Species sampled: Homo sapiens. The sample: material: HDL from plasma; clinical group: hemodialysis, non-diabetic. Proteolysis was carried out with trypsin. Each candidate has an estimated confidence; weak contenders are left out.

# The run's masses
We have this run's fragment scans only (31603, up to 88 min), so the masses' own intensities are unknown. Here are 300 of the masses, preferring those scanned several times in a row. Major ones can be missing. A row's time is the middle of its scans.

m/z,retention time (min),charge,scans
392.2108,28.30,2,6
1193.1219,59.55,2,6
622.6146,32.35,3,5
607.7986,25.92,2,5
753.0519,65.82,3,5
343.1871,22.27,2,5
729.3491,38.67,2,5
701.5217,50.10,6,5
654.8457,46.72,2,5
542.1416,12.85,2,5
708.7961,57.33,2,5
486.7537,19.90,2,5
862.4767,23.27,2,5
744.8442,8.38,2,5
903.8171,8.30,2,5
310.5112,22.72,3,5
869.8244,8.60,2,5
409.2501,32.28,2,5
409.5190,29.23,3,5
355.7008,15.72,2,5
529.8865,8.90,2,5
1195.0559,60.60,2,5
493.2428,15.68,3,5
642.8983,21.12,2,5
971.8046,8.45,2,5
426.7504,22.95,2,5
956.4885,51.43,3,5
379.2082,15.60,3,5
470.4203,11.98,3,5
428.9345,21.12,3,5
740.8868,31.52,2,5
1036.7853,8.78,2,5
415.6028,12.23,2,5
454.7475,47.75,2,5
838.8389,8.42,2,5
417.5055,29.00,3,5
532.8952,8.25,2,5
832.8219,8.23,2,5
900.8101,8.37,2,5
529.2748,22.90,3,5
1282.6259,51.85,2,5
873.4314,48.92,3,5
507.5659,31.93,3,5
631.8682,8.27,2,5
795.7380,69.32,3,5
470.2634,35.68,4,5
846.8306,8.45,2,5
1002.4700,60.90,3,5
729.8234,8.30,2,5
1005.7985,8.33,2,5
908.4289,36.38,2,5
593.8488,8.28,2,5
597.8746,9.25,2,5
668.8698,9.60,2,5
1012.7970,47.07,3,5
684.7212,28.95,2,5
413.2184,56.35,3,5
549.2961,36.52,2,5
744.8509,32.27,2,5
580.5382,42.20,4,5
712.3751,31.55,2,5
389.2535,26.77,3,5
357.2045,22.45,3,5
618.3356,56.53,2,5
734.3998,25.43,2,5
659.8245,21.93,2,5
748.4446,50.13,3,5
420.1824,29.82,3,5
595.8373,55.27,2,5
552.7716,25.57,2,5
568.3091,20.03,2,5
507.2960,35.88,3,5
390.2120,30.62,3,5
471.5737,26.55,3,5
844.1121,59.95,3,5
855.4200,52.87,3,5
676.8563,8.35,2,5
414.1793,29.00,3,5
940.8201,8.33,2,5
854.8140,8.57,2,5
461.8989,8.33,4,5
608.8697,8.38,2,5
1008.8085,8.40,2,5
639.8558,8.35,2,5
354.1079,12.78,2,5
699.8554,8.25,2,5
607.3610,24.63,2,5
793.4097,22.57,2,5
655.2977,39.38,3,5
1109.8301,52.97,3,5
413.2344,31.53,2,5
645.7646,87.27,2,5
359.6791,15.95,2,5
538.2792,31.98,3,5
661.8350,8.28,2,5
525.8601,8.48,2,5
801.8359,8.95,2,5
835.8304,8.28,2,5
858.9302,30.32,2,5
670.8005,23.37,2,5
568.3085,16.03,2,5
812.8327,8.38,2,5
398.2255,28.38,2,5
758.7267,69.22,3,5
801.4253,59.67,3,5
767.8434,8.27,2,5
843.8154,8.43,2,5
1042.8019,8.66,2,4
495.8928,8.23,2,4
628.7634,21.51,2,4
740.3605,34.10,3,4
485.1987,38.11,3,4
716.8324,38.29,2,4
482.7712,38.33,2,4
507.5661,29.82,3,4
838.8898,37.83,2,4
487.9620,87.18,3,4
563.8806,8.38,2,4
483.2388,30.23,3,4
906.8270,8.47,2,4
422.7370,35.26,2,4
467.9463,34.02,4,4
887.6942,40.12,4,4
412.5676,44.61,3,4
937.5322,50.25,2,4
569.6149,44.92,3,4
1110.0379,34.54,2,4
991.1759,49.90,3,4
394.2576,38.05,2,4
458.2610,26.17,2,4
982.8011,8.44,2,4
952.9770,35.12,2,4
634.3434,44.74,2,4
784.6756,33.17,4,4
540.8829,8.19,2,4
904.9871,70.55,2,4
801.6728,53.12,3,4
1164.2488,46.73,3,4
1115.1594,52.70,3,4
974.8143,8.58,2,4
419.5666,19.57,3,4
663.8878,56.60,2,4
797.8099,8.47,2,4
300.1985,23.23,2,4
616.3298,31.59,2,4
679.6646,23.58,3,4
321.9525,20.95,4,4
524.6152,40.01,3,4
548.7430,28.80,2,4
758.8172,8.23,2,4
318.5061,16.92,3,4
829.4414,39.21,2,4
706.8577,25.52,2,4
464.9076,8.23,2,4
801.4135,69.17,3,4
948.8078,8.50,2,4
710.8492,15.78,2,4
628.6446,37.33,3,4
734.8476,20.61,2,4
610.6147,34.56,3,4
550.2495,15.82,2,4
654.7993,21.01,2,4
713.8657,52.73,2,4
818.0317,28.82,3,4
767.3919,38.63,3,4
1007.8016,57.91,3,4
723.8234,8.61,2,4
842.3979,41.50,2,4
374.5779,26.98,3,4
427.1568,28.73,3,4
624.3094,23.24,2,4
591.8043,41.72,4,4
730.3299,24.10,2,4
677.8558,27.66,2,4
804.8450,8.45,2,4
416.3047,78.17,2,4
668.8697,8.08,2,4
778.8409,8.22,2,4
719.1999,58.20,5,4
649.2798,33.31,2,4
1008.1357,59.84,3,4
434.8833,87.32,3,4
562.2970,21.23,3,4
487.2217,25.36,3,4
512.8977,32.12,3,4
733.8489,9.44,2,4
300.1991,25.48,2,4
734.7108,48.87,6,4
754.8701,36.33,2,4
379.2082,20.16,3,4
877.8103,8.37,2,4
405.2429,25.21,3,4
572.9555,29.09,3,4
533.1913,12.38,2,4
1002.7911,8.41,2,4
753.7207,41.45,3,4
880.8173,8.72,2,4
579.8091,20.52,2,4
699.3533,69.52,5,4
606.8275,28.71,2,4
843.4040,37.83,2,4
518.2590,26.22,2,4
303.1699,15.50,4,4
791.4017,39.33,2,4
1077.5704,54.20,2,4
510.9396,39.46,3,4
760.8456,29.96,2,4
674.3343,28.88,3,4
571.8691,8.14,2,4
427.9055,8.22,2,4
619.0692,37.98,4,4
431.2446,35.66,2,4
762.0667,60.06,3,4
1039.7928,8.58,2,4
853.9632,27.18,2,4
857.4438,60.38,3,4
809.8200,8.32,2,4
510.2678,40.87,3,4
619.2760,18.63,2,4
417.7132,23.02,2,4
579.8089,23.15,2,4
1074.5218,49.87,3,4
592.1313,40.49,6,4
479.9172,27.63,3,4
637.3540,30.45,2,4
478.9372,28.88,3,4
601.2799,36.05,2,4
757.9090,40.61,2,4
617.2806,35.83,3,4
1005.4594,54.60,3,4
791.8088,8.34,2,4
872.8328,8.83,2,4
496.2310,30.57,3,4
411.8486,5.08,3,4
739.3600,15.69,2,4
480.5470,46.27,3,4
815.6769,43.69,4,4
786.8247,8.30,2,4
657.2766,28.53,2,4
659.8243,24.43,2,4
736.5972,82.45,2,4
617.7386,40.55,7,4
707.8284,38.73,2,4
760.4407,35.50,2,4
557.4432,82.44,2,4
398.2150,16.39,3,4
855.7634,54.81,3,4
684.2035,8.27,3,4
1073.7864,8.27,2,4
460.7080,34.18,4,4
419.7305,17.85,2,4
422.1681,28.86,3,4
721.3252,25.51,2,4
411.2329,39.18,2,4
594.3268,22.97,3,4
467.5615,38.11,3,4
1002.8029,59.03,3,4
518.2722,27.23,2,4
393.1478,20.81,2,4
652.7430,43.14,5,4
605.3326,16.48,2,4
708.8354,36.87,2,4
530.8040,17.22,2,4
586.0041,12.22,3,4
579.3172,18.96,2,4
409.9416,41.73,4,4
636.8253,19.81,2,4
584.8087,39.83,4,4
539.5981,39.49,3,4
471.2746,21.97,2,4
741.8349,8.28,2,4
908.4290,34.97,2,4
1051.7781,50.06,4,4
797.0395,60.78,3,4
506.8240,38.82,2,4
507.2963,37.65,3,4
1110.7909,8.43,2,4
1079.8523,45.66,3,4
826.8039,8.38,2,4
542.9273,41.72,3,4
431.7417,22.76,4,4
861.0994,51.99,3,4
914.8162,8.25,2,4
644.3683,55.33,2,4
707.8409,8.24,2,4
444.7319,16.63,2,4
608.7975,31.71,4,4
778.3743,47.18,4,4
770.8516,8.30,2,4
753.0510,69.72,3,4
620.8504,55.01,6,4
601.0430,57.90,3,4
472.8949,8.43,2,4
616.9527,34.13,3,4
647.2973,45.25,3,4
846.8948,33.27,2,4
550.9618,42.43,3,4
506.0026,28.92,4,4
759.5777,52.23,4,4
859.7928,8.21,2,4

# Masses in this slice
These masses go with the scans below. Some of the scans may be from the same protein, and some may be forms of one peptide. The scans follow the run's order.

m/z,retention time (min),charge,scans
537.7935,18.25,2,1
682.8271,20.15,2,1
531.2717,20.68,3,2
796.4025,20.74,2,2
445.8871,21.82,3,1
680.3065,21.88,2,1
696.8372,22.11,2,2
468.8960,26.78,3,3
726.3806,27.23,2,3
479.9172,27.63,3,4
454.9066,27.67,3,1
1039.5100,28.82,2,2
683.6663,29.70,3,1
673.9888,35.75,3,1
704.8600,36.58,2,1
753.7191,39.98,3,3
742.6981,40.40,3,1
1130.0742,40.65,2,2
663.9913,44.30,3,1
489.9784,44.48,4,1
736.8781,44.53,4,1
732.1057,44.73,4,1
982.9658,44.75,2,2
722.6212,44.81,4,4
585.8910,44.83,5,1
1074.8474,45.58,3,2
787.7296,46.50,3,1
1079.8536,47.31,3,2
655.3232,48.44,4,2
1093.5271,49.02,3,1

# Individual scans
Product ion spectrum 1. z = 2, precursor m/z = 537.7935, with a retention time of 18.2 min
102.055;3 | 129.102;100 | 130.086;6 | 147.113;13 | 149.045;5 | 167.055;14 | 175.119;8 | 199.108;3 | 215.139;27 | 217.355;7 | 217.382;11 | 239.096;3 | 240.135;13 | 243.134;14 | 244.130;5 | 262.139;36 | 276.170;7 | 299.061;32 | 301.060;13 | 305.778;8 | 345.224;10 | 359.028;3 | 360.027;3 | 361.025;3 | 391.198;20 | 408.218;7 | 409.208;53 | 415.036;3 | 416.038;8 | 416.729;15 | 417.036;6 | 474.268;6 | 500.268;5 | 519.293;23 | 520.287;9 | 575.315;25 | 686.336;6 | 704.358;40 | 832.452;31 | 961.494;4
Peaks accounted for: 175.119 [y1] | 345.224 [y3] | 474.268 [y4] | 575.315 [y5] | 704.358 [y6] | 832.452 [y7] | 416.729 [y7 2+] | 961.494 [y8] | 243.134 [b2] | 500.268 [b4] | 408.218 [y7-NH3 2+] | 215.139 [a2] | 102.055 [immonium E]
Best hit: LEKETEGLR
Certainty: very high
Could also be: none found

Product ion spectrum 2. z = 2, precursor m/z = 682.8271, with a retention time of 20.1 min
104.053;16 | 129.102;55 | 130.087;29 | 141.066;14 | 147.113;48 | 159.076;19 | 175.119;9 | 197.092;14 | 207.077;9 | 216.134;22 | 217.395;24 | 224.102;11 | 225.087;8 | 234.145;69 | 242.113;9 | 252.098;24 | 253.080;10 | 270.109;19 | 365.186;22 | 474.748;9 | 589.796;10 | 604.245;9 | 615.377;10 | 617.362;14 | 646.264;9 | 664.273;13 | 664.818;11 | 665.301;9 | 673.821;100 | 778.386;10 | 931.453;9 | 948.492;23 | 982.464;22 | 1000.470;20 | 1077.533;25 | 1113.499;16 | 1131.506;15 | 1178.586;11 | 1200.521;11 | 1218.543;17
Peaks accounted for: 147.113 [y1] | 234.145 [y2] | 365.186 [y3] | 778.386 [y6] | 948.492 [y8] | 474.748 [y8 2+] | 1077.533 [y9] | 1178.586 [y10] | 589.796 [y10 2+] | 1000.470 [b8] | 1131.506 [b9] | 1218.543 [b10] | 129.102 [y1-H2O] | 130.087 [y1-NH3] | 216.134 [y2-H2O] | 270.109 [b2-H2O] | 982.464 [b8-H2O] | 1113.499 [b9-H2O] | 1200.521 [b10-H2O] | 159.076 [a1] | 673.821 [precursor-H2O 2+] | 104.053 [immonium M]
Best hit: [+57.0215]-ETEGLRQEMSK
Certainty: low
Could also be: E[+57.0215]TEGLRQEMSK [very low]
Localization is not certain.

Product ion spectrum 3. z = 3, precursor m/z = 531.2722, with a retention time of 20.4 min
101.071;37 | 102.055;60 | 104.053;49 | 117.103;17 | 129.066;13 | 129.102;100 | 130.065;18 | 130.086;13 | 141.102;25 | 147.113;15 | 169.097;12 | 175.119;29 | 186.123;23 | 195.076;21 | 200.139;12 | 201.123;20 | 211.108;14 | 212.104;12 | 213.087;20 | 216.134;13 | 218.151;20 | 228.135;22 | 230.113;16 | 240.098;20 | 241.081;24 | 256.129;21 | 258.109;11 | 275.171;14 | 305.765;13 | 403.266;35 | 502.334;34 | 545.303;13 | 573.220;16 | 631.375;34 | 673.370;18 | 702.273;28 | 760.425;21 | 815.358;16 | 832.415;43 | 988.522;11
Peaks accounted for: 147.113 [y1] | 218.151 [y2] | 403.266 [y3] | 502.334 [y4] | 631.375 [y5] | 760.425 [y6] | 988.522 [y8] | 258.109 [b2] | 129.102 [y1-H2O] | 130.086 [y1-NH3] | 200.139 [y2-H2O] | 201.123 [y2-NH3] | 240.098 [b2-H2O] | 241.081 [b2-NH3] | 702.273 [b6-NH3] | 815.358 [b7-NH3] | 101.071 [a1] | 230.113 [a2] | 216.134 [int. SK] | 102.055 [immonium E] | 104.053 [immonium M]
Best hit: QEMSKDLEEVK[+57.0215]AK
Certainty: moderate
Could also be: none found

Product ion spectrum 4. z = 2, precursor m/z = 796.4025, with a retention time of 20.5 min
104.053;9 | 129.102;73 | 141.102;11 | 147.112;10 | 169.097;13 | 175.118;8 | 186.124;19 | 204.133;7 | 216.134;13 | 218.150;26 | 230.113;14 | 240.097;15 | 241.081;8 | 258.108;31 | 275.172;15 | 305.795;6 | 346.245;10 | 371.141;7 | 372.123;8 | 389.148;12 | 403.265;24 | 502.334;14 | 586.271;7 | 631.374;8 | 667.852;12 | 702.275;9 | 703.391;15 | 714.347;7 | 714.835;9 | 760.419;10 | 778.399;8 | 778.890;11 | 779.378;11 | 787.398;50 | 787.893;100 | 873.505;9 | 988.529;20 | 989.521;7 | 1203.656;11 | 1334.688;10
Peaks accounted for: 147.112 [y1] | 218.150 [y2] | 403.265 [y3] | 502.334 [y4] | 631.374 [y5] | 760.419 [y6] | 873.505 [y7] | 988.529 [y8] | 1203.656 [y10] | 1334.688 [y11] | 667.852 [y11 2+] | 258.108 [b2] | 389.148 [b3] | 129.102 [y1-H2O] | 240.097 [b2-H2O] | 241.081 [b2-NH3] | 371.141 [b3-H2O] | 372.123 [b3-NH3] | 702.275 [b6-NH3] | 714.347 [b12-H2O 2+] | 714.835 [b12-NH3 2+] | 230.113 [a2] | 787.398 [precursor-H2O 2+] | 787.893 [precursor-NH3 2+] | 216.134 [int. SK] | 104.053 [immonium M]
Best hit: QEMSKDLEEVK[+57.0215]AK
Certainty: moderate
Could also be: none found

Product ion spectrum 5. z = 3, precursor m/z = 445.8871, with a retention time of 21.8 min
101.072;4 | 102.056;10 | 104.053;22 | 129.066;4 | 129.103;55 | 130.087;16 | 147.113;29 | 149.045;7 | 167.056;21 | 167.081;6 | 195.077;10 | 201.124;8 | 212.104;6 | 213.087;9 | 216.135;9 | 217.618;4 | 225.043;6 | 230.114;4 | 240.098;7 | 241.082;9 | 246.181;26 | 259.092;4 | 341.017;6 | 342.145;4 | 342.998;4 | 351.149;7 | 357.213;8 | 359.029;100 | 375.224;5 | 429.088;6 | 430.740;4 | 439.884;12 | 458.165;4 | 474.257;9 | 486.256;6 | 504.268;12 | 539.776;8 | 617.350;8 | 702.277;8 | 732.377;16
Peaks accounted for: 147.113 [y1] | 246.181 [y2] | 375.224 [y3] | 504.268 [y4] | 617.350 [y5] | 732.377 [y6] | 430.740 [y7 2+] | 474.257 [y8 2+] | 539.776 [y9 2+] | 129.103 [y1-H2O] | 130.087 [y1-NH3] | 357.213 [y3-H2O] | 486.256 [y4-H2O] | 240.098 [b2-H2O] | 241.082 [b2-NH3] | 702.277 [b6-NH3] | 351.149 [b6-H2O 2+] | 101.072 [a1] | 230.114 [a2] | 439.884 [precursor-H2O 3+] | 216.135 [int. SK] | 259.092 [int. EE] | 102.056 [immonium E] | 104.053 [immonium M]
Best hit: QEMSKDLEEVK
Certainty: very high
Could also be: none found

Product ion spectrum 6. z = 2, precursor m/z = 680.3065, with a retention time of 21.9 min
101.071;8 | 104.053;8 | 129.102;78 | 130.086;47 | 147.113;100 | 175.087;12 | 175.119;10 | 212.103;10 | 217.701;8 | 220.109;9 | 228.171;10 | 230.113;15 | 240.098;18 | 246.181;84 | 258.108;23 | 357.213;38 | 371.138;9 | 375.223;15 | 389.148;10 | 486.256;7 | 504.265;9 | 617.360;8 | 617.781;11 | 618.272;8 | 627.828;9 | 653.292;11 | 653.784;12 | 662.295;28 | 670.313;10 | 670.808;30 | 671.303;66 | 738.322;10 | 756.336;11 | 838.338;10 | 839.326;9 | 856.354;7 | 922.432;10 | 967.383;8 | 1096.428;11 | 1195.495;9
Compared with scan 5, the neutral mass is about 23.96 Da heavier. The peaks in common include that scan's y1, y2, y3 and y4. Shifted by that mass: scan 5's y6 to 756.336.
Peaks accounted for: 147.113 [y1] | 246.181 [y2] | 375.223 [y3] | 504.265 [y4] | 756.336 [y6] | 258.108 [b2] | 389.148 [b3] | 129.102 [y1-H2O] | 130.086 [y1-NH3] | 228.171 [y2-H2O] | 357.213 [y3-H2O] | 486.256 [y4-H2O] | 738.322 [y6-H2O] | 240.098 [b2-H2O] | 371.138 [b3-H2O] | 838.338 [b7-H2O] | 839.326 [b7-NH3] | 967.383 [b8-H2O] | 1096.428 [b9-H2O] | 1195.495 [b10-H2O] | 101.071 [a1] | 230.113 [a2] | 671.303 [precursor-H2O 2+] | 104.053 [immonium M]
Best hit: QEMSKDLEEVK, carrying an aluminium ion in place of three protons (+23.958 Da) at an undetermined site
Certainty: high
Could also be: none found

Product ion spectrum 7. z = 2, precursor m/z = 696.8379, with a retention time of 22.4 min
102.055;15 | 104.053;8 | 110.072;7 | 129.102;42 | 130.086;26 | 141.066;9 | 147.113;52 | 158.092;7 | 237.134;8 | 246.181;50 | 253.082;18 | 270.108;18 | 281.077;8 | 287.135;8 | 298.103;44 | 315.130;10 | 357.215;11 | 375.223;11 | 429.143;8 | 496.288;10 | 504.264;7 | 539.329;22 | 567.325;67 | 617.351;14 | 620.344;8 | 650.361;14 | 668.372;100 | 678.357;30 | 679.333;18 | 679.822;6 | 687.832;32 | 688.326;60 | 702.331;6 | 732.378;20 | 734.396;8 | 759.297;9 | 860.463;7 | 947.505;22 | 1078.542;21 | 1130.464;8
Compared with scan 5, the neutral mass is about 57.02 Da heavier. Recurring here: scan 5's y1, y2, y3, y4, y5 and y6.
Peaks accounted for: 147.113 [y1] | 246.181 [y2] | 375.223 [y3] | 504.264 [y4] | 617.351 [y5] | 732.378 [y6] | 947.505 [y8] | 1078.542 [y9] | 315.130 [b2] | 129.102 [y1-H2O] | 130.086 [y1-NH3] | 357.215 [y3-H2O] | 298.103 [b2-NH3] | 429.143 [b3-NH3] | 759.297 [b6-NH3] | 1130.464 [b9-NH3] | 287.135 [a2] | 687.832 [precursor-H2O 2+] | 688.326 [precursor-NH3 2+] | 102.055 [immonium E] | 104.053 [immonium M]
Best hit: QE[+57.0215]MSKDLEEVK
Certainty: low
Could also be: [+57.0215]-QEMSKDLEEVK [very low]
Localization is not certain.

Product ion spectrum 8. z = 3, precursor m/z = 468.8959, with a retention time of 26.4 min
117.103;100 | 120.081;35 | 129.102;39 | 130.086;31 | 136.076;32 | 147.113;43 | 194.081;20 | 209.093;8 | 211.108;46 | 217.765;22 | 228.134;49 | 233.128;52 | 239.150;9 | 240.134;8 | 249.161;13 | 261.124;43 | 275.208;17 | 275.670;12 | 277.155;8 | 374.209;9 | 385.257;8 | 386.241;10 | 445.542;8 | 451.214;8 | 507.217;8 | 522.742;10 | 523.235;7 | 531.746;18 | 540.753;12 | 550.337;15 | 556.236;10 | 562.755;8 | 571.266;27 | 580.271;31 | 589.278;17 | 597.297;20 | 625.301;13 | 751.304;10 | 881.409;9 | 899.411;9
Peaks accounted for: 147.113 [y1] | 275.208 [y2] | 550.337 [y4] | 275.670 [y4 2+] | 540.753 [y8 2+] | 589.278 [y9 2+] | 228.134 [b2] | 129.102 [y1-H2O] | 130.086 [y1-NH3] | 385.257 [y3-H2O] | 386.241 [y3-NH3] | 531.746 [y8-H2O 2+] | 580.271 [y9-H2O 2+] | 211.108 [b2-NH3] | 233.128 [int. PY-CO] | 249.161 [int. YL-CO] | 261.124 [int. PY] | 277.155 [int. YL] | 374.209 [int. PYL] | 120.081 [immonium F] | 136.076 [immonium Y]
Best hit: VQPYLDDFQKK plus an aluminium ion in place of three protons (+23.958 Da), site not determined
Certainty: high
Could also be: none found

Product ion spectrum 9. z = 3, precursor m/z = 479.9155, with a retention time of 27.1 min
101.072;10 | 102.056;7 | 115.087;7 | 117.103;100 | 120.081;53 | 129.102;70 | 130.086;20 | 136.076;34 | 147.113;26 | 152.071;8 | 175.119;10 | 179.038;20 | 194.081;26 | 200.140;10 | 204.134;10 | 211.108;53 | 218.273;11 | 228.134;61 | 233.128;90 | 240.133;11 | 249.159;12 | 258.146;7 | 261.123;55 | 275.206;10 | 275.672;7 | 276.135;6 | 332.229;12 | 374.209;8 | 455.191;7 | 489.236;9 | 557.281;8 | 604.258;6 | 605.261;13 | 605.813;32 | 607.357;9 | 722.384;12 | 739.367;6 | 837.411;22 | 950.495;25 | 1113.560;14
Relative to scan 8, the neutral mass is about 33.06 Da heavier. The peaks in common include that scan's b2 and y1. Shifted by that mass, divided by the ion's charge: that scan's y8 2+ to 557.281, y9 2+ to 605.813.
Peaks accounted for: 147.113 [y1] | 332.229 [y2] | 607.357 [y4] | 722.384 [y5] | 837.411 [y6] | 950.495 [y7] | 1113.560 [y8] | 557.281 [y8 2+] | 605.813 [y9 2+] | 228.134 [b2] | 129.102 [y1-H2O] | 130.086 [y1-NH3] | 211.108 [b2-NH3] | 200.140 [a2] | 233.128 [int. PY-CO] | 261.123 [int. PY] | 276.135 [int. FQ] | 374.209 [int. PYL] | 489.236 [int. PYLD] | 604.258 [int. PYLDD] | 101.072 [immonium Q] | 120.081 [immonium F] | 136.076 [immonium Y]
Best hit: VQPYLDDFQK[+57.0215]K
Certainty: moderate
Could also be: none found

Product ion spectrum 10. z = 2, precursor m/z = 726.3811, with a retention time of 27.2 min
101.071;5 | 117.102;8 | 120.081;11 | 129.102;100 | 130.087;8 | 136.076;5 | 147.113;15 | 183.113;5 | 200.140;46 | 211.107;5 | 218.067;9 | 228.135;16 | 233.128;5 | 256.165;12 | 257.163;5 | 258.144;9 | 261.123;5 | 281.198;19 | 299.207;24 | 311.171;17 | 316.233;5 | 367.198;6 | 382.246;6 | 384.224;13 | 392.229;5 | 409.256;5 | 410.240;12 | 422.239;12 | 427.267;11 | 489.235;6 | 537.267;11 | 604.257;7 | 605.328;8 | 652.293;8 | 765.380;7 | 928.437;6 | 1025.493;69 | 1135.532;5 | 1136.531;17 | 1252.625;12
Peaks accounted for: 147.113 [y1] | 422.239 [y3] | 537.267 [y4] | 652.293 [y5] | 765.380 [y6] | 928.437 [y7] | 1025.493 [y8] | 1252.625 [y10] | 200.140 [b2] | 299.207 [b3] | 427.267 [b4] | 129.102 [y1-H2O] | 130.087 [y1-NH3] | 257.163 [y2-H2O] | 258.144 [y2-NH3] | 1135.532 [y9-H2O] | 1136.531 [y9-NH3] | 183.113 [b2-NH3] | 281.198 [b3-H2O] | 409.256 [b4-H2O] | 410.240 [b4-NH3] | 392.229 [b7-NH3 2+] | 228.135 [int. VQ] | 233.128 [int. PY-CO] | 261.123 [int. PY] | 489.235 [int. PYLD] | 604.257 [int. PYLDD] | 101.071 [immonium Q] | 120.081 [immonium F] | 136.076 [immonium Y]
Best hit: AKVQPYLDDFQK
Certainty: very high
Could also be: none found

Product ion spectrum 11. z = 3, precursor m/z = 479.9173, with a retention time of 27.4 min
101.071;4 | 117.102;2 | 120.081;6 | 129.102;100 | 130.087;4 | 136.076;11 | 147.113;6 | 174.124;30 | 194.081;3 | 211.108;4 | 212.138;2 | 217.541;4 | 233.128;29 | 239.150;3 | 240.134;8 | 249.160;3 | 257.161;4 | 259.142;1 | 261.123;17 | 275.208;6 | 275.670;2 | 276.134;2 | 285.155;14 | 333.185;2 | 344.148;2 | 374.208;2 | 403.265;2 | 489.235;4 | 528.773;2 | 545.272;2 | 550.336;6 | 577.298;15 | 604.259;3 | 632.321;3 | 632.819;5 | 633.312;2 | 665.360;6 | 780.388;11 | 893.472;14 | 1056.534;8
Against scan 8, this peptide measures about 33.06 Da heavier. The peaks in common include scan 8's y1, y2, y4 and y4 2+.
Peaks accounted for: 147.113 [y1] | 275.208 [y2] | 403.265 [y3] | 550.336 [y4] | 275.670 [y4 2+] | 665.360 [y5] | 333.185 [y5 2+] | 780.388 [y6] | 893.472 [y7] | 1056.534 [y8] | 528.773 [y8 2+] | 577.298 [y9 2+] | 285.155 [b2] | 545.272 [b4] | 130.087 [y1-NH3] | 632.321 [y10-H2O 2+] | 632.819 [y10-NH3 2+] | 129.102 [a1] | 257.161 [a2] | 233.128 [int. PY-CO] | 261.123 [int. PY] | 276.134 [int. FQ] | 344.148 [int. LDD] | 374.208 [int. PYL] | 489.235 [int. PYLD] | 604.259 [int. PYLDD] | 101.071 [immonium Q] | 120.081 [immonium F] | 136.076 [immonium Y]
Best hit: [+57.0215]-VQPYLDDFQKK
Certainty: moderate
Could also be: none found

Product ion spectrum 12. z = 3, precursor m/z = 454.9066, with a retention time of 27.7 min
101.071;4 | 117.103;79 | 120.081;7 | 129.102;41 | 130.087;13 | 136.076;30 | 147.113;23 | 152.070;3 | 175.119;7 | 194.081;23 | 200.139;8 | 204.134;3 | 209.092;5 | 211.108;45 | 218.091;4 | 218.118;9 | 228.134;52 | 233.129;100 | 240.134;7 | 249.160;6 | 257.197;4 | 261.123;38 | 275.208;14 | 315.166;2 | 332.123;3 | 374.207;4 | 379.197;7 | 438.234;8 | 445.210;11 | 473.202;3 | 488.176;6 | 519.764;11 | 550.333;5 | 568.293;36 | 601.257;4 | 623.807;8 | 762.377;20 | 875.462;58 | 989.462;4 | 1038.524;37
Peaks accounted for: 147.113 [y1] | 275.208 [y2] | 550.333 [y4] | 762.377 [y6] | 875.462 [y7] | 438.234 [y7 2+] | 1038.524 [y8] | 519.764 [y8 2+] | 568.293 [y9 2+] | 379.197 [y9 3+] | 228.134 [b2] | 129.102 [y1-H2O] | 130.087 [y1-NH3] | 257.197 [y2-H2O] | 623.807 [y10-NH3 2+] | 211.108 [b2-NH3] | 200.139 [a2] | 233.129 [int. PY-CO] | 261.123 [int. PY] | 374.207 [int. PYL] | 473.202 [int. LDD[-18.0106]F] | 488.176 [int. DD[-18.0106]FQ] | 101.071 [immonium Q] | 120.081 [immonium F] | 136.076 [immonium Y]
Best hit: VQPYLDD[-18.0106]FQKK
Certainty: low
Could also be: VQPYLD[-18.0106]DFQKK [low]
Localization is not certain.

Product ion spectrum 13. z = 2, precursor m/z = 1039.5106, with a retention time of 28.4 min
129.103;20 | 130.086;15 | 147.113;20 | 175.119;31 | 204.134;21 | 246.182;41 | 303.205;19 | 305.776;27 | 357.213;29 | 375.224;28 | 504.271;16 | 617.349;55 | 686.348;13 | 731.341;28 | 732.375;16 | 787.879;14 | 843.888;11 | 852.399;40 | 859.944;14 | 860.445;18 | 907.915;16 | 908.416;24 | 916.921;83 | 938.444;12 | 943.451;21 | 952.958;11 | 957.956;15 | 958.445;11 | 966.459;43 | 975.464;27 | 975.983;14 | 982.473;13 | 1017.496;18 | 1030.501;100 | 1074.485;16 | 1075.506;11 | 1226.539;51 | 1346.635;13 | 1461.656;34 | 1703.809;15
Relative to scan 5, the neutral mass is about 742.37 Da heavier. Shared peaks include scan 5's y1, y2, y3, y4, y5 and y6.
Peaks accounted for: 147.113 [y1] | 246.182 [y2] | 375.224 [y3] | 504.271 [y4] | 617.349 [y5] | 732.375 [y6] | 859.944 [y14 2+] | 686.348 [b6] | 943.451 [b8] | 1074.485 [b9] | 1346.635 [b11] | 1461.656 [b12] | 731.341 [b12 2+] | 787.879 [b13 2+] | 1703.809 [b14] | 852.399 [b14 2+] | 916.921 [b15 2+] | 966.459 [b16 2+] | 129.103 [y1-H2O] | 130.086 [y1-NH3] | 357.213 [y3-H2O] | 843.888 [b14-NH3 2+] | 907.915 [b15-H2O 2+] | 908.416 [b15-NH3 2+] | 957.956 [b16-NH3 2+] | 1030.501 [precursor-H2O 2+] | 860.445 [y14 2+ isotope]
Best hit: ETEGLRQEMSK[+57.0215]DLEEVK
Certainty: moderate
Could also be: none found

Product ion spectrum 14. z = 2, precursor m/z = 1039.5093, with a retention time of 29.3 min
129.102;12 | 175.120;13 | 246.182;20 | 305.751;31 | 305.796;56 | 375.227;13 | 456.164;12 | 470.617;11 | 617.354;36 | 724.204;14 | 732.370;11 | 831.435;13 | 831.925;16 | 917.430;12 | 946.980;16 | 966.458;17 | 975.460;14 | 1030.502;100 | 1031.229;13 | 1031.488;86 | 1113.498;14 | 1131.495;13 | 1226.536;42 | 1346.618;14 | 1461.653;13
Peaks accounted for: 246.182 [y2] | 375.227 [y3] | 617.354 [y5] | 732.370 [y6] | 831.435 [y14 2+] | 1131.495 [b9] | 1346.618 [b11] | 1461.653 [b12] | 966.458 [b16 2+] | 129.102 [y1-H2O] | 456.164 [b4-H2O] | 1113.498 [b9-H2O] | 1030.502 [precursor-H2O 2+]
Best hit: [+57.0215]-ETEGLRQEMSKDLEEVK
Certainty: very low
Could also be: ETE[+57.0215]GLRQEMSKDLEEVK [very low]; E[+57.0215]TEGLRQEMSKDLEEVK [very low]
Localization is not certain.

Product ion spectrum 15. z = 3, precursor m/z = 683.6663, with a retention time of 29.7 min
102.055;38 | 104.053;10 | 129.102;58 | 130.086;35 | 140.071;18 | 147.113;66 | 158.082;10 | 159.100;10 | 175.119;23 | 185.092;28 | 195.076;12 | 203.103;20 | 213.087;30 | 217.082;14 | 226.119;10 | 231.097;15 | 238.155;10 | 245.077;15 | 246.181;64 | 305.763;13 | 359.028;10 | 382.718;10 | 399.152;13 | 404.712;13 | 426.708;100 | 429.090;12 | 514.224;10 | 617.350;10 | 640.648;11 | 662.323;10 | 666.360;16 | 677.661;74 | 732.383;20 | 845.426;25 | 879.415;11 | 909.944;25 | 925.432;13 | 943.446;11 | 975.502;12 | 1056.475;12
Against scan 5, this peptide measures about 713.34 Da heavier. Recurring here: scan 5's y1, y2, y5 and y6.
Peaks accounted for: 147.113 [y1] | 246.181 [y2] | 617.350 [y5] | 732.383 [y6] | 975.502 [y8] | 845.426 [y14 2+] | 909.944 [y15 2+] | 640.648 [y16 3+] | 231.097 [b2] | 943.446 [b8] | 129.102 [y1-H2O] | 130.086 [y1-NH3] | 213.087 [b2-H2O] | 399.152 [b4-H2O] | 925.432 [b8-H2O] | 1056.475 [b9-H2O] | 102.055 [a1] | 203.103 [a2] | 677.661 [precursor-H2O 3+] | 104.053 [immonium M]
Best hit: ETEGLRQEMS[+27.9949]KDLEEVK
Certainty: moderate
Could also be: ETEGLRQEMSK[+27.9949]DLEEVK [very low]
Localization is not certain.

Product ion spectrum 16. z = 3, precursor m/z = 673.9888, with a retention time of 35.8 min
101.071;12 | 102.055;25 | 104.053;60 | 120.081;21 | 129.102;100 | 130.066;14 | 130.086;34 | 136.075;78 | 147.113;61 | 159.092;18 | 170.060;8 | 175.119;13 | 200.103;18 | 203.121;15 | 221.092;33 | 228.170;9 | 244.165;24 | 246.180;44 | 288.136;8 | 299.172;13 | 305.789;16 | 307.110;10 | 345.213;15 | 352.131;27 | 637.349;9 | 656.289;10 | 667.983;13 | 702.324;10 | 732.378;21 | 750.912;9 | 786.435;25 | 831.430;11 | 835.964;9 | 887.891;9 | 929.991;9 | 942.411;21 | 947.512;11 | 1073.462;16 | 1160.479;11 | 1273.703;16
Peaks accounted for: 147.113 [y1] | 246.180 [y2] | 732.378 [y6] | 947.512 [y8] | 1073.462 [b9] | 1160.479 [b10] | 887.891 [b15 2+] | 129.102 [y1-H2O] | 130.086 [y1-NH3] | 228.170 [y2-H2O] | 102.055 [a1] | 667.983 [precursor-H2O 3+] | 104.053 [immonium M]
Best hit: ETEGLRQ[-17.0265]EM[+15.9949]SKDLEEVK
Certainty: very low
Could also be: none found

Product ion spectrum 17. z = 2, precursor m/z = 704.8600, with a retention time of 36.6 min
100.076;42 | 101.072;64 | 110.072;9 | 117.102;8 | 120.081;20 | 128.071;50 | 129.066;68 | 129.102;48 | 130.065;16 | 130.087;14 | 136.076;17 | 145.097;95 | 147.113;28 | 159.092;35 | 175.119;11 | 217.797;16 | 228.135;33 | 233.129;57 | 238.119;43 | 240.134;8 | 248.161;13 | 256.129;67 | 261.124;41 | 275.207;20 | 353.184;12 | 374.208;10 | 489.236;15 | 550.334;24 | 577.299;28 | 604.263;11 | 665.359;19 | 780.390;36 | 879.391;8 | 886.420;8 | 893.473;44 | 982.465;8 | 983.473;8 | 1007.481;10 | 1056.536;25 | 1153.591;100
Relative to scan 8, this peptide measures about 4.04 Da heavier. The peaks in common include scan 8's y1, y2 and y4.
Peaks accounted for: 147.113 [y1] | 275.207 [y2] | 550.334 [y4] | 665.359 [y5] | 780.390 [y6] | 893.473 [y7] | 1056.536 [y8] | 1153.591 [y9] | 577.299 [y9 2+] | 128.071 [b1] | 256.129 [b2] | 353.184 [b3] | 129.102 [y1-H2O] | 130.087 [y1-NH3] | 238.119 [b2-H2O] | 100.076 [a1] | 228.135 [a2] | 233.129 [int. PY-CO] | 261.124 [int. PY] | 374.208 [int. PYL] | 489.236 [int. PYLD] | 604.263 [int. PYLDD] | 101.072 [immonium Q] | 120.081 [immonium F] | 136.076 [immonium Y]
Best hit: [+27.9949]-VQPYLDDFQKK
Certainty: high
Could also be: none found

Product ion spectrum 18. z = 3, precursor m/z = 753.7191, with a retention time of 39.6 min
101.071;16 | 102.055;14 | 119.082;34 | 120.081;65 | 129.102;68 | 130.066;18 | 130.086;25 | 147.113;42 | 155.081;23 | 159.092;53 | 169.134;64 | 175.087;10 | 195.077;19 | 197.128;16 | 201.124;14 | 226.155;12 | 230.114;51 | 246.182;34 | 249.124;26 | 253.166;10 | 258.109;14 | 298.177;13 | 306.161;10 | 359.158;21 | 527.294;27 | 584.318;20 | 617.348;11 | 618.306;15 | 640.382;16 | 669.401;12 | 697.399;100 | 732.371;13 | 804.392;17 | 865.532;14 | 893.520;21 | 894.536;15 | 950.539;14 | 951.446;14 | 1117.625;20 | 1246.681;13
Peaks accounted for: 147.113 [y1] | 618.306 [y5] | 804.392 [y6] | 951.446 [y7] | 527.294 [b4] | 640.382 [b5] | 697.399 [b6] | 893.520 [b8] | 129.102 [y1-H2O] | 130.086 [y1-NH3] | 130.066 [y2-NH3 2+] | 253.166 [b2-NH3] | 669.401 [a6] | 155.081 [int. GP] | 169.134 [int. PV-CO] | 197.128 [int. PV] | 201.124 [int. VT] | 230.114 [int. TQ] | 258.109 [int. EQ] | 298.177 [int. PVT] | 101.071 [immonium Q] | 102.055 [immonium E] | 120.081 [immonium F] | 159.092 [immonium W]
Best hit: LREQLGPVTQE[+57.0215]FWDNLEK
Certainty: very low
Could also be: none found

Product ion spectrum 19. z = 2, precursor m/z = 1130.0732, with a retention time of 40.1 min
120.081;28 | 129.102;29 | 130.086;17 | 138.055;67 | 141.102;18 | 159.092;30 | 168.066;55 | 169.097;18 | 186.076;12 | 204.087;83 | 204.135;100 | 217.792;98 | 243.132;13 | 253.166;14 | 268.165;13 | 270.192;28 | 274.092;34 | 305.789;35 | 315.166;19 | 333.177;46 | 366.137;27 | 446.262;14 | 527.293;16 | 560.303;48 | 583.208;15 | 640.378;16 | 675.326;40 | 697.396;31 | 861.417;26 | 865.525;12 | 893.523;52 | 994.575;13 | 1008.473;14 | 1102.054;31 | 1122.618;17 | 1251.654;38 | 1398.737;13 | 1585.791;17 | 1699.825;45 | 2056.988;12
Peaks accounted for: 333.177 [y2] | 446.262 [y3] | 560.303 [y4] | 675.326 [y5] | 861.417 [y6] | 1008.473 [y7] | 270.192 [b2] | 527.293 [b4] | 640.378 [b5] | 697.396 [b6] | 893.523 [b8] | 994.575 [b9] | 1122.618 [b10] | 1251.654 [b11] | 1398.737 [b12] | 1699.825 [b14] | 129.102 [y1-H2O] | 130.086 [y1-NH3] | 315.166 [y2-H2O] | 253.166 [b2-NH3] | 865.525 [a8] | 268.165 [int. LGP] | 120.081 [immonium F] | 159.092 [immonium W]
Best hit: LREQLGPVTQEFWDNLE[+57.0215]K
Certainty: moderate
Could also be: LREQLGPVTQEFWDNLEK[+57.0215] [very low]
Localization is not certain.

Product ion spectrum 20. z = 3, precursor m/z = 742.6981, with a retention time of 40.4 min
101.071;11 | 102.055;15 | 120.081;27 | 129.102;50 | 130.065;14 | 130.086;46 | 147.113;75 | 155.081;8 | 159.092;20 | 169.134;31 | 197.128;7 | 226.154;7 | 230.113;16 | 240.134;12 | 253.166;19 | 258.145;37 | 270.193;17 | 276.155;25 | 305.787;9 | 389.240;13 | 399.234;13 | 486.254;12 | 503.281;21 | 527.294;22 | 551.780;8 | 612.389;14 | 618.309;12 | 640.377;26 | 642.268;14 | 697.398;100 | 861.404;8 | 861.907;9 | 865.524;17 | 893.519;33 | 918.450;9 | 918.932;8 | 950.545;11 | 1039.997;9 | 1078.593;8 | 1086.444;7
Peaks accounted for: 147.113 [y1] | 276.155 [y2] | 389.240 [y3] | 503.281 [y4] | 618.309 [y5] | 270.193 [b2] | 399.234 [b3] | 527.294 [b4] | 640.377 [b5] | 697.398 [b6] | 893.519 [b8] | 129.102 [y1-H2O] | 130.086 [y1-NH3] | 258.145 [y2-H2O] | 486.254 [y4-NH3] | 1086.444 [y8-H2O] | 253.166 [b2-NH3] | 865.524 [a8] | 155.081 [int. GP] | 169.134 [int. PV-CO] | 197.128 [int. PV] | 230.113 [int. TQ] | 101.071 [immonium Q] | 102.055 [immonium E] | 120.081 [immonium F] | 159.092 [immonium W]
Best hit: LREQLGPVTQEFWDNLEK with an aluminium ion in place of three protons (+23.958 Da); the site is not settled
Certainty: high
Could also be: none found

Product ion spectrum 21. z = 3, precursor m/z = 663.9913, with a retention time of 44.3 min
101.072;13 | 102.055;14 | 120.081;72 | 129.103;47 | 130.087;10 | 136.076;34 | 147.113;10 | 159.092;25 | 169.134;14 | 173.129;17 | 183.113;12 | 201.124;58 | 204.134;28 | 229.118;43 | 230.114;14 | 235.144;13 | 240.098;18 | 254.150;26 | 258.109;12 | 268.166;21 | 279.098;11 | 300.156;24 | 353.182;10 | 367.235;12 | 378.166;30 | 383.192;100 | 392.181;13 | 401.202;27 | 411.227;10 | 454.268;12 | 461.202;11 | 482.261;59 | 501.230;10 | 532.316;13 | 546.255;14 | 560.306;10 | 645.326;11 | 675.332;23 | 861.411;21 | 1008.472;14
Peaks accounted for: 147.113 [y1] | 560.306 [y4] | 675.332 [y5] | 861.411 [y6] | 1008.472 [y7] | 258.109 [b2] | 129.103 [y1-H2O] | 130.087 [y1-NH3] | 240.098 [b2-H2O] | 353.182 [b3-H2O] | 102.055 [a1] | 230.114 [a2] | 254.150 [int. GPV] | 268.166 [int. LGP] | 367.235 [int. LGPV] | 101.072 [immonium Q] | 120.081 [immonium F] | 159.092 [immonium W]
Best hit: EQLGPVTQEFWDNLE[+57.0215]K
Certainty: very low
Could also be: none found

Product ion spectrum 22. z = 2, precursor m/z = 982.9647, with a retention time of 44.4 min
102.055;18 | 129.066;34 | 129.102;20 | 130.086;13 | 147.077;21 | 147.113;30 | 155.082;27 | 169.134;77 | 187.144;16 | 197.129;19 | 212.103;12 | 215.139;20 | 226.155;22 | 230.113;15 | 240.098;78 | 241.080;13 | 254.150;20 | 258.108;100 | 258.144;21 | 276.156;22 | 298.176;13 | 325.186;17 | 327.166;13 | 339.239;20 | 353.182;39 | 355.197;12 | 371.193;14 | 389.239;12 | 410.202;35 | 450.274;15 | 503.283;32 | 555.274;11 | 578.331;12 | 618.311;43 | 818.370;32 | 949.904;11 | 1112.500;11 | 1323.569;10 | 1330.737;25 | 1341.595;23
Compared with scan 20, the neutral mass is about 261.16 Da lighter. Recurring here: scan 20's y1, y2, y3, y4 and y5.
Peaks accounted for: 147.113 [y1] | 276.156 [y2] | 389.239 [y3] | 503.283 [y4] | 618.311 [y5] | 1112.500 [y8] | 1341.595 [y10] | 258.108 [b2] | 371.193 [b3] | 129.102 [y1-H2O] | 130.086 [y1-NH3] | 258.144 [y2-H2O] | 818.370 [y6-H2O] | 240.098 [b2-H2O] | 241.080 [b2-NH3] | 353.182 [b3-H2O] | 410.202 [b4-H2O] | 102.055 [a1] | 230.113 [a2] | 155.082 [int. GP] | 169.134 [int. PV-CO] | 197.129 [int. PV] | 254.150 [int. GPV] | 298.176 [int. PVT] | 355.197 [int. GPVT] | 555.274 [int. PVTQE]
Best hit: EQLGPVTQEFW[+31.9898]DNLEK
Certainty: high
Could also be: none found

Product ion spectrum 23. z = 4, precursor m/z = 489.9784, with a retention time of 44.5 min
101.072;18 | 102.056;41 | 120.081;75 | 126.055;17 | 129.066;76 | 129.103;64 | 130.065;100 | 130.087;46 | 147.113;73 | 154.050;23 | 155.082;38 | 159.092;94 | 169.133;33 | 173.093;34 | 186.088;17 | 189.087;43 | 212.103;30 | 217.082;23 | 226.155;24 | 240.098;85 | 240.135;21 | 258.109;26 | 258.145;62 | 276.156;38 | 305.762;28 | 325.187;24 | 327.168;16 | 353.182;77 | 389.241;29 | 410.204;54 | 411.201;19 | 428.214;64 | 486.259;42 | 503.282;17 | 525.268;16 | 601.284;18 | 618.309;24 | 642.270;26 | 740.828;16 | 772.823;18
Against scan 20, the neutral mass is about 269.19 Da lighter. Recurring here: that scan's y1, y2, y3 and y4. Shifted by that mass: scan 20's b4 to 258.109 (b2 here), b6 to 428.214 (b4 here).
Peaks accounted for: 147.113 [y1] | 276.156 [y2] | 389.241 [y3] | 503.282 [y4] | 642.270 [y5] | 258.109 [b2] | 428.214 [b4] | 525.268 [b5] | 129.103 [y1-H2O] | 130.087 [y1-NH3] | 258.145 [y2-H2O] | 486.259 [y4-NH3] | 240.098 [b2-H2O] | 353.182 [b3-H2O] | 410.204 [b4-H2O] | 102.056 [a1] | 155.082 [int. GP] | 101.072 [immonium Q] | 120.081 [immonium F] | 159.092 [immonium W]
Best hit: EQLGPVTQEFWDNLEK + an aluminium ion in place of three protons (+23.958 Da) (site open)
Certainty: high
Could also be: none found

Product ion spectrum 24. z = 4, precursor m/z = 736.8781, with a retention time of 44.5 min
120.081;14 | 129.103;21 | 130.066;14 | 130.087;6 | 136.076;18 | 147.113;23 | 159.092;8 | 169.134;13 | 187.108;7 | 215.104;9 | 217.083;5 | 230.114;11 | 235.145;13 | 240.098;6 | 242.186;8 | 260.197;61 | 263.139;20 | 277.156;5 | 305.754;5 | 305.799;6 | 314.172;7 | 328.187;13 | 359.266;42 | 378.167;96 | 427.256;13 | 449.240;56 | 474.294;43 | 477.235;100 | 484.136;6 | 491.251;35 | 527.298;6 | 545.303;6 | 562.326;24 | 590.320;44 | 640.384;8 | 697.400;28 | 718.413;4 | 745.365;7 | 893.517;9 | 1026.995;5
Peaks accounted for: none made
Best hit: none found

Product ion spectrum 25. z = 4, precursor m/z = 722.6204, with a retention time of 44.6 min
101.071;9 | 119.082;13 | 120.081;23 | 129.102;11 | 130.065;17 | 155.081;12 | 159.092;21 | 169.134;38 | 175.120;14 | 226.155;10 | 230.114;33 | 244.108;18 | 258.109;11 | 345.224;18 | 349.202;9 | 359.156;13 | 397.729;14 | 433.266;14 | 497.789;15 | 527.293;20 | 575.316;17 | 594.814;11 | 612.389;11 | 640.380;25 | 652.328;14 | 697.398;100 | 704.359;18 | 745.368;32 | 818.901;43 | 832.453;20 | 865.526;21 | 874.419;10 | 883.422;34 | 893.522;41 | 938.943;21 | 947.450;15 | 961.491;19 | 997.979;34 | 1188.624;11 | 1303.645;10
Against scan 1, this peptide measures about 1812.88 Da heavier. The peaks in common include scan 1's y1, y3, y5, y6, y7 and y8.
Peaks accounted for: 175.120 [y1] | 345.224 [y3] | 575.316 [y5] | 704.359 [y6] | 832.453 [y7] | 961.491 [y8] | 1188.624 [y10] | 594.814 [y10 2+] | 1303.645 [y11] | 652.328 [y11 2+] | 745.368 [y12 2+] | 818.901 [y13 2+] | 883.422 [y14 2+] | 947.450 [y15 2+] | 997.979 [y16 2+] | 527.293 [b4] | 640.380 [b5] | 697.398 [b6] | 349.202 [b6 2+] | 397.729 [b7 2+] | 893.522 [b8] | 497.789 [b9 2+] | 874.419 [y14-H2O 2+] | 938.943 [y15-NH3 2+] | 865.526 [a8] | 155.081 [int. GP] | 230.114 [int. TQ] | 258.109 [int. EQ] | 359.156 [int. TQE] | 101.071 [immonium Q] | 120.081 [immonium F] | 159.092 [immonium W]
Best hit: LREQLGPVTQEFWDNLEKETEGLR
Certainty: very high
Could also be: none found

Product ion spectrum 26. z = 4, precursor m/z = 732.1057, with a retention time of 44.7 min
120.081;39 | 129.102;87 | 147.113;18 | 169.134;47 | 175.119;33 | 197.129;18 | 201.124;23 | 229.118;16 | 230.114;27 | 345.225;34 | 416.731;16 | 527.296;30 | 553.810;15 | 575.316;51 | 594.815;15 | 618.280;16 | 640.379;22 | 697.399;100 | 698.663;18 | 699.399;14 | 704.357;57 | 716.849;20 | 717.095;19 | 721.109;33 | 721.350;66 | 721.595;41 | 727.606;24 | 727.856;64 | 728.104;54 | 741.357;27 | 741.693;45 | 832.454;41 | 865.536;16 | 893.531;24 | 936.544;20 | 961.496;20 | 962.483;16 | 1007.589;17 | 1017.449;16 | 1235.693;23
Peaks accounted for: 175.119 [y1] | 345.225 [y3] | 575.316 [y5] | 704.357 [y6] | 832.454 [y7] | 416.731 [y7 2+] | 961.496 [y8] | 594.815 [y10 2+] | 527.296 [b4] | 640.379 [b5] | 697.399 [b6] | 741.357 [b18 3+] | 727.606 [precursor-H2O 4+] | 727.856 [precursor-NH3 4+] | 169.134 [int. PV-CO] | 197.129 [int. PV] | 201.124 [int. VT] | 230.114 [int. TQ] | 120.081 [immonium F] | 728.104 [precursor-NH3 4+ isotope] | 741.693 [b18 3+ isotope]
Best hit: LREQLGPVTQEFWDNLEKETEGLR with a calcium ion in place of two protons (+37.947 Da) (unlocalised)
Certainty: low
Could also be: none found

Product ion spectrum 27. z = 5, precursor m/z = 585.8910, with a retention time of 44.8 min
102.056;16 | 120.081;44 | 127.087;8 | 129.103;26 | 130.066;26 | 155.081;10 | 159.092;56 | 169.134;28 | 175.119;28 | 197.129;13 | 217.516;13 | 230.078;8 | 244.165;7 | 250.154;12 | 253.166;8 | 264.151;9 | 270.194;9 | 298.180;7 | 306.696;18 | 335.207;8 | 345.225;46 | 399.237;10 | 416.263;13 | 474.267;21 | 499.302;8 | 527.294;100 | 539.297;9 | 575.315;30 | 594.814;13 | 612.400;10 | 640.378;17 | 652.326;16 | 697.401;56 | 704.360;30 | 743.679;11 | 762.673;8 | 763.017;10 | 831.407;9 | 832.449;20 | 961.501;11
Relative to scan 25, this peptide measures about 37.97 Da heavier. Recurring here: that scan's y1, y3, y5, y6, y7, y8, y10 2+ and y11 2+.
Peaks accounted for: 175.119 [y1] | 345.225 [y3] | 474.267 [y4] | 575.315 [y5] | 704.360 [y6] | 832.449 [y7] | 961.501 [y8] | 594.814 [y10 2+] | 652.326 [y11 2+] | 743.679 [y18 3+] | 270.194 [b2] | 399.237 [b3] | 527.294 [b4] | 264.151 [b4 2+] | 640.378 [b5] | 697.401 [b6] | 253.166 [b2-NH3] | 127.087 [b2-NH3 2+] | 499.302 [a4] | 155.081 [int. GP] | 169.134 [int. PV-CO] | 197.129 [int. PV] | 230.078 [int. DN] | 102.056 [immonium E] | 120.081 [immonium F] | 159.092 [immonium W]
Best hit: LREQLGPVTQEFWDNLEKETEGLR with a potassium ion in place of a proton (+37.956 Da) (unlocalised)
Certainty: high
Could also be: none found

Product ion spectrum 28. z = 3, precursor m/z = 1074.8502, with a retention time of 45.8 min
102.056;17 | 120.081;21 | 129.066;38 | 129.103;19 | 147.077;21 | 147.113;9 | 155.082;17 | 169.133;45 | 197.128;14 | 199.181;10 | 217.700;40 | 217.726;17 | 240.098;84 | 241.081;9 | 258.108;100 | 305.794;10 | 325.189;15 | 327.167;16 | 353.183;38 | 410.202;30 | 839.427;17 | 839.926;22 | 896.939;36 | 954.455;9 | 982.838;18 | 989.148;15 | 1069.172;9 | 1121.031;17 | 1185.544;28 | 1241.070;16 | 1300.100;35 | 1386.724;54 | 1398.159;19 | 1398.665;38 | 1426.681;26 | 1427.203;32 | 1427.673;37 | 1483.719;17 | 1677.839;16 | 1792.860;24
Peaks accounted for: 147.113 [y1] | 1677.839 [y14] | 839.427 [y14 2+] | 1792.860 [y15] | 896.939 [y15 2+] | 954.455 [y16 2+] | 1121.031 [y18 2+] | 1185.544 [y19 2+] | 1300.100 [y21 2+] | 1398.159 [y23 2+] | 1426.681 [y24 2+] | 989.148 [y25 3+] | 258.108 [b2] | 129.103 [y1-H2O] | 1241.070 [y20-NH3 2+] | 240.098 [b2-H2O] | 241.081 [b2-NH3] | 353.183 [b3-H2O] | 410.202 [b4-H2O] | 102.056 [a1] | 1069.172 [precursor-NH3 3+] | 155.082 [int. GP] | 169.133 [int. PV-CO] | 197.128 [int. PV] | 120.081 [immonium F] | 839.926 [y14 2+ isotope] | 1398.665 [y23 2+ isotope]
Best hit: EQLGPVTQEFWDN[+0.9840]LEKETEGLRQEMSK
Certainty: high
Could also be: none found

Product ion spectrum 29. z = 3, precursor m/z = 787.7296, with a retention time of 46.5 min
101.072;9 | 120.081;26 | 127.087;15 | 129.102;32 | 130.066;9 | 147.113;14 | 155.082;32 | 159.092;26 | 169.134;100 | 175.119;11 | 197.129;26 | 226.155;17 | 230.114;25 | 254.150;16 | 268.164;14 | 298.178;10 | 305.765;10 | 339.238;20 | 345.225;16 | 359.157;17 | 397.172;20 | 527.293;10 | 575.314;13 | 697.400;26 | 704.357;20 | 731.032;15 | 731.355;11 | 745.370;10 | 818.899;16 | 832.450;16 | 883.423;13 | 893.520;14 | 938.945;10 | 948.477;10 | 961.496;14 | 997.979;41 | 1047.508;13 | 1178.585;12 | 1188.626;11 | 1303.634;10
Relative to scan 25, this peptide measures about 526.29 Da lighter. Recurring here: scan 25's y7, y8, y10, y11, y12 2+, y13 2+, y14 2+ and y16 2+.
Peaks accounted for: 175.119 [y1] | 345.225 [y3] | 575.314 [y5] | 704.357 [y6] | 832.450 [y7] | 961.496 [y8] | 1188.626 [y10] | 1303.634 [y11] | 745.370 [y12 2+] | 818.899 [y13 2+] | 883.423 [y14 2+] | 997.979 [y16 2+] | 1047.508 [y17 2+] | 731.032 [y18 3+] | 268.164 [b3] | 938.945 [y15-NH3 2+] | 254.150 [int. GPV] | 298.178 [int. PVT] | 359.157 [int. TQE] | 101.072 [immonium Q] | 120.081 [immonium F] | 159.092 [immonium W]
Best hit: LGPVTQEFWDNLEKETEGLR
Certainty: very high
Could also be: none found

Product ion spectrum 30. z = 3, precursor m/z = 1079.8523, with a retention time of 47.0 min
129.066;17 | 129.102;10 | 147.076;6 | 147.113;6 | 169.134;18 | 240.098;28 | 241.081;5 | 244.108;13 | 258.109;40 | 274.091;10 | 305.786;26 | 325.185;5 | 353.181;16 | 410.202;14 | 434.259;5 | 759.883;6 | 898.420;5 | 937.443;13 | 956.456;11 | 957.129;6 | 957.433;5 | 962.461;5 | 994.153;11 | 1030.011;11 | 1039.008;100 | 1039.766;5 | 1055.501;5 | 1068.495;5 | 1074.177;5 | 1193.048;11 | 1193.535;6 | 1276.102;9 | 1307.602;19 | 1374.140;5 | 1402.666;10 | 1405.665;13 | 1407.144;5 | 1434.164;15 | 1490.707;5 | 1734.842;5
Peaks accounted for: 147.113 [y1] | 1193.048 [y19 2+] | 1307.602 [y21 2+] | 1405.665 [y23 2+] | 1434.164 [y24 2+] | 956.456 [y24 3+] | 1490.707 [y25 2+] | 258.109 [b2] | 129.102 [y1-H2O] | 240.098 [b2-H2O] | 241.081 [b2-NH3] | 353.181 [b3-H2O] | 410.202 [b4-H2O] | 1074.177 [precursor-NH3 3+]
Best hit: EQLGPVTQEFWDNLEKETEGLRQEM[+15.9949]SK
Certainty: very low
Could also be: none found

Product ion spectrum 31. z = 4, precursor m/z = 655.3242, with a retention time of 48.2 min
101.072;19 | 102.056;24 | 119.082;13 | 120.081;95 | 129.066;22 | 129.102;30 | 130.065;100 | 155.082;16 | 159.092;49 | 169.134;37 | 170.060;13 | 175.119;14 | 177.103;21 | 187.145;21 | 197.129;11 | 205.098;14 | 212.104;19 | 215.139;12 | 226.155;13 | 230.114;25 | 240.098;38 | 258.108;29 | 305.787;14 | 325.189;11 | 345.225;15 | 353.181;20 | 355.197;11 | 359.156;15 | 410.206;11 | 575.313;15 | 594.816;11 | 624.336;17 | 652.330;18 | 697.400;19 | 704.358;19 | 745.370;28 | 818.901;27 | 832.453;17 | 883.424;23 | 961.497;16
Against scan 29, this peptide measures about 257.10 Da heavier. The peaks in common include scan 29's y3, y5, y6, y7, y8, y12 2+, y13 2+ and y14 2+.
Peaks accounted for: 175.119 [y1] | 345.225 [y3] | 575.313 [y5] | 704.358 [y6] | 832.453 [y7] | 961.497 [y8] | 594.816 [y10 2+] | 652.330 [y11 2+] | 745.370 [y12 2+] | 818.901 [y13 2+] | 883.424 [y14 2+] | 258.108 [b2] | 624.336 [b6] | 240.098 [b2-H2O] | 353.181 [b3-H2O] | 410.206 [b4-H2O] | 102.056 [a1] | 230.114 [a2] | 155.082 [int. GP] | 169.134 [int. PV-CO] | 197.129 [int. PV] | 355.197 [int. GPVT] | 359.156 [int. TQE] | 101.072 [immonium Q] | 120.081 [immonium F] | 159.092 [immonium W]
Best hit: EQLGPVTQEFWDNLEKETEGLR
Certainty: very high
Could also be: none found

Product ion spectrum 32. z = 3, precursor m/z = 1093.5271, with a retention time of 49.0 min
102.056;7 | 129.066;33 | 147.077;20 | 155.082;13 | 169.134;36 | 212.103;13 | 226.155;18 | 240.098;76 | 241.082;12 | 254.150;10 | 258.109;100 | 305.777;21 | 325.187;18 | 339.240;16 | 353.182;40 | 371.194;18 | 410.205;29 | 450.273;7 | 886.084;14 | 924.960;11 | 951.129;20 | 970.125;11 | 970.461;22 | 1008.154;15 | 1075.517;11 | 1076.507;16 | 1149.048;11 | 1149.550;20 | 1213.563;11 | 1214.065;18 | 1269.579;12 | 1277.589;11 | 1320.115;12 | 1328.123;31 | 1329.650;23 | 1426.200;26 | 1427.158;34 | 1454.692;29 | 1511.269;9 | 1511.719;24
Peaks accounted for: 924.960 [y15 2+] | 1075.517 [y17 2+] | 1149.048 [y18 2+] | 1213.563 [y19 2+] | 1277.589 [y20 2+] | 1328.123 [y21 2+] | 1426.200 [y23 2+] | 1454.692 [y24 2+] | 258.109 [b2] | 371.194 [b3] | 240.098 [b2-H2O] | 241.082 [b2-NH3] | 353.182 [b3-H2O] | 410.205 [b4-H2O] | 102.056 [a1] | 155.082 [int. GP] | 254.150 [int. GPV] | 1149.550 [y18 2+ isotope] | 1214.065 [y19 2+ isotope]
Best hit: EQLGPVTQEFWDNLEK[+57.0215]ETEGLRQEMSK
Certainty: very low
Could also be: EQLGPVTQEFWDNLEKETEGLRQE[+57.0215]MSK [very low]; EQLGPVTQEFWDNLEKETE[+57.0215]GLRQEMSK [very low]; EQLGPVTQEFWDNLEKE[+57.0215]TEGLRQEMSK [very low]
Localization is not certain.

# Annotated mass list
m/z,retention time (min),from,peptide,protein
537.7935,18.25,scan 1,LEKETEGLR,APOA1
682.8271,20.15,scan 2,[+57.0215]-ETEGLRQEMSK (site uncertain),APOA1
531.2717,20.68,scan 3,QEMSKDLEEVK[+57.0215]AK (uncertain),"APOA1, if the peptide is right"
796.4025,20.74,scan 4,QEMSKDLEEVK[+57.0215]AK (uncertain),"APOA1, if the peptide is right"
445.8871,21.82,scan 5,QEMSKDLEEVK,APOA1
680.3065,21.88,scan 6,QEMSKDLEEVK + an aluminium ion in place of three protons (+23.958 Da) (site open),APOA1
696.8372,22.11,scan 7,QE[+57.0215]MSKDLEEVK (uncertain),"APOA1, if the peptide is right"
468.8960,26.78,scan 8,"VQPYLDDFQKK and an aluminium ion in place of three protons (+23.958 Da), position not fixed by the fragments",APOA1
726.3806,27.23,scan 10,AKVQPYLDDFQK,APOA1
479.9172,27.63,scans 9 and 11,[+57.0215]-VQPYLDDFQKK (uncertain),"APOA1, if the peptide is right"
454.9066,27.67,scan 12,VQPYLDD[-18.0106]FQKK (site uncertain),APOA1
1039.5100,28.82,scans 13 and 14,ETEGLRQEMSK[+57.0215]DLEEVK (uncertain),"APOA1, if the peptide is right"
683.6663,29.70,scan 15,ETEGLRQEMS[+27.9949]KDLEEVK (site uncertain),APOA1
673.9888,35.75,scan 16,ETEGLRQ[-17.0265]EM[+15.9949]SKDLEEVK (only a guess),"APOA1, if the peptide is right"
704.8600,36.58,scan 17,[+27.9949]-VQPYLDDFQKK,APOA1
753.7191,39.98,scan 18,LREQLGPVTQE[+57.0215]FWDNLEK (only a guess),"APOA1, if the peptide is right"
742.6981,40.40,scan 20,LREQLGPVTQEFWDNLEK + an aluminium ion in place of three protons (+23.958 Da) (site open),APOA1
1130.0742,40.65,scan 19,LREQLGPVTQEFWDNLE[+57.0215]K (uncertain),"APOA1, if the peptide is right"
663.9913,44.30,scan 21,EQLGPVTQEFWDNLE[+57.0215]K (only a guess),"APOA1, if the peptide is right"
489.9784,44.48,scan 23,EQLGPVTQEFWDNLEK with an aluminium ion in place of three protons (+23.958 Da) (unlocalised),APOA1
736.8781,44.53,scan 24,unassigned,-
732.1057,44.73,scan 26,LREQLGPVTQEFWDNLEKETEGLR + a calcium ion in place of two protons (+37.947 Da) (site open) (only a guess),"APOA1, if the peptide is right"
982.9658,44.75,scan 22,EQLGPVTQEFW[+31.9898]DNLEK,APOA1
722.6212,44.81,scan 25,LREQLGPVTQEFWDNLEKETEGLR,APOA1
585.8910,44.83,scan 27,"LREQLGPVTQEFWDNLEKETEGLR and a potassium ion in place of a proton (+37.956 Da), position not fixed by the fragments",APOA1
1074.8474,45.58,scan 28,EQLGPVTQEFWDN[+0.9840]LEKETEGLRQEMSK,APOA1
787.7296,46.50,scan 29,LGPVTQEFWDNLEKETEGLR,APOA1
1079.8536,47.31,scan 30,EQLGPVTQEFWDNLEKETEGLRQEM[+15.9949]SK (only a guess),"APOA1, if the peptide is right"
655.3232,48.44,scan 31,EQLGPVTQEFWDNLEKETEGLR,APOA1
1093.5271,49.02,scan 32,EQLGPVTQEFWDNLEK[+57.0215]ETEGLRQEMSK (only a guess),"APOA1, if the peptide is right"

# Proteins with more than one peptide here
- Scans 1, 2, 5, 6, 8, 10, 12, 15, 17, 20, 22, 23, 25, 27, 28, 29 and 31: 12 peptides of Apolipoprotein A-I (APOA1, P02647). These scans cover residues 84-131 of its 267 residues. Scans 3, 4, 7, 9, 11, 13, 14, 16, 18, 19, 21, 26, 30 and 32 may belong here too.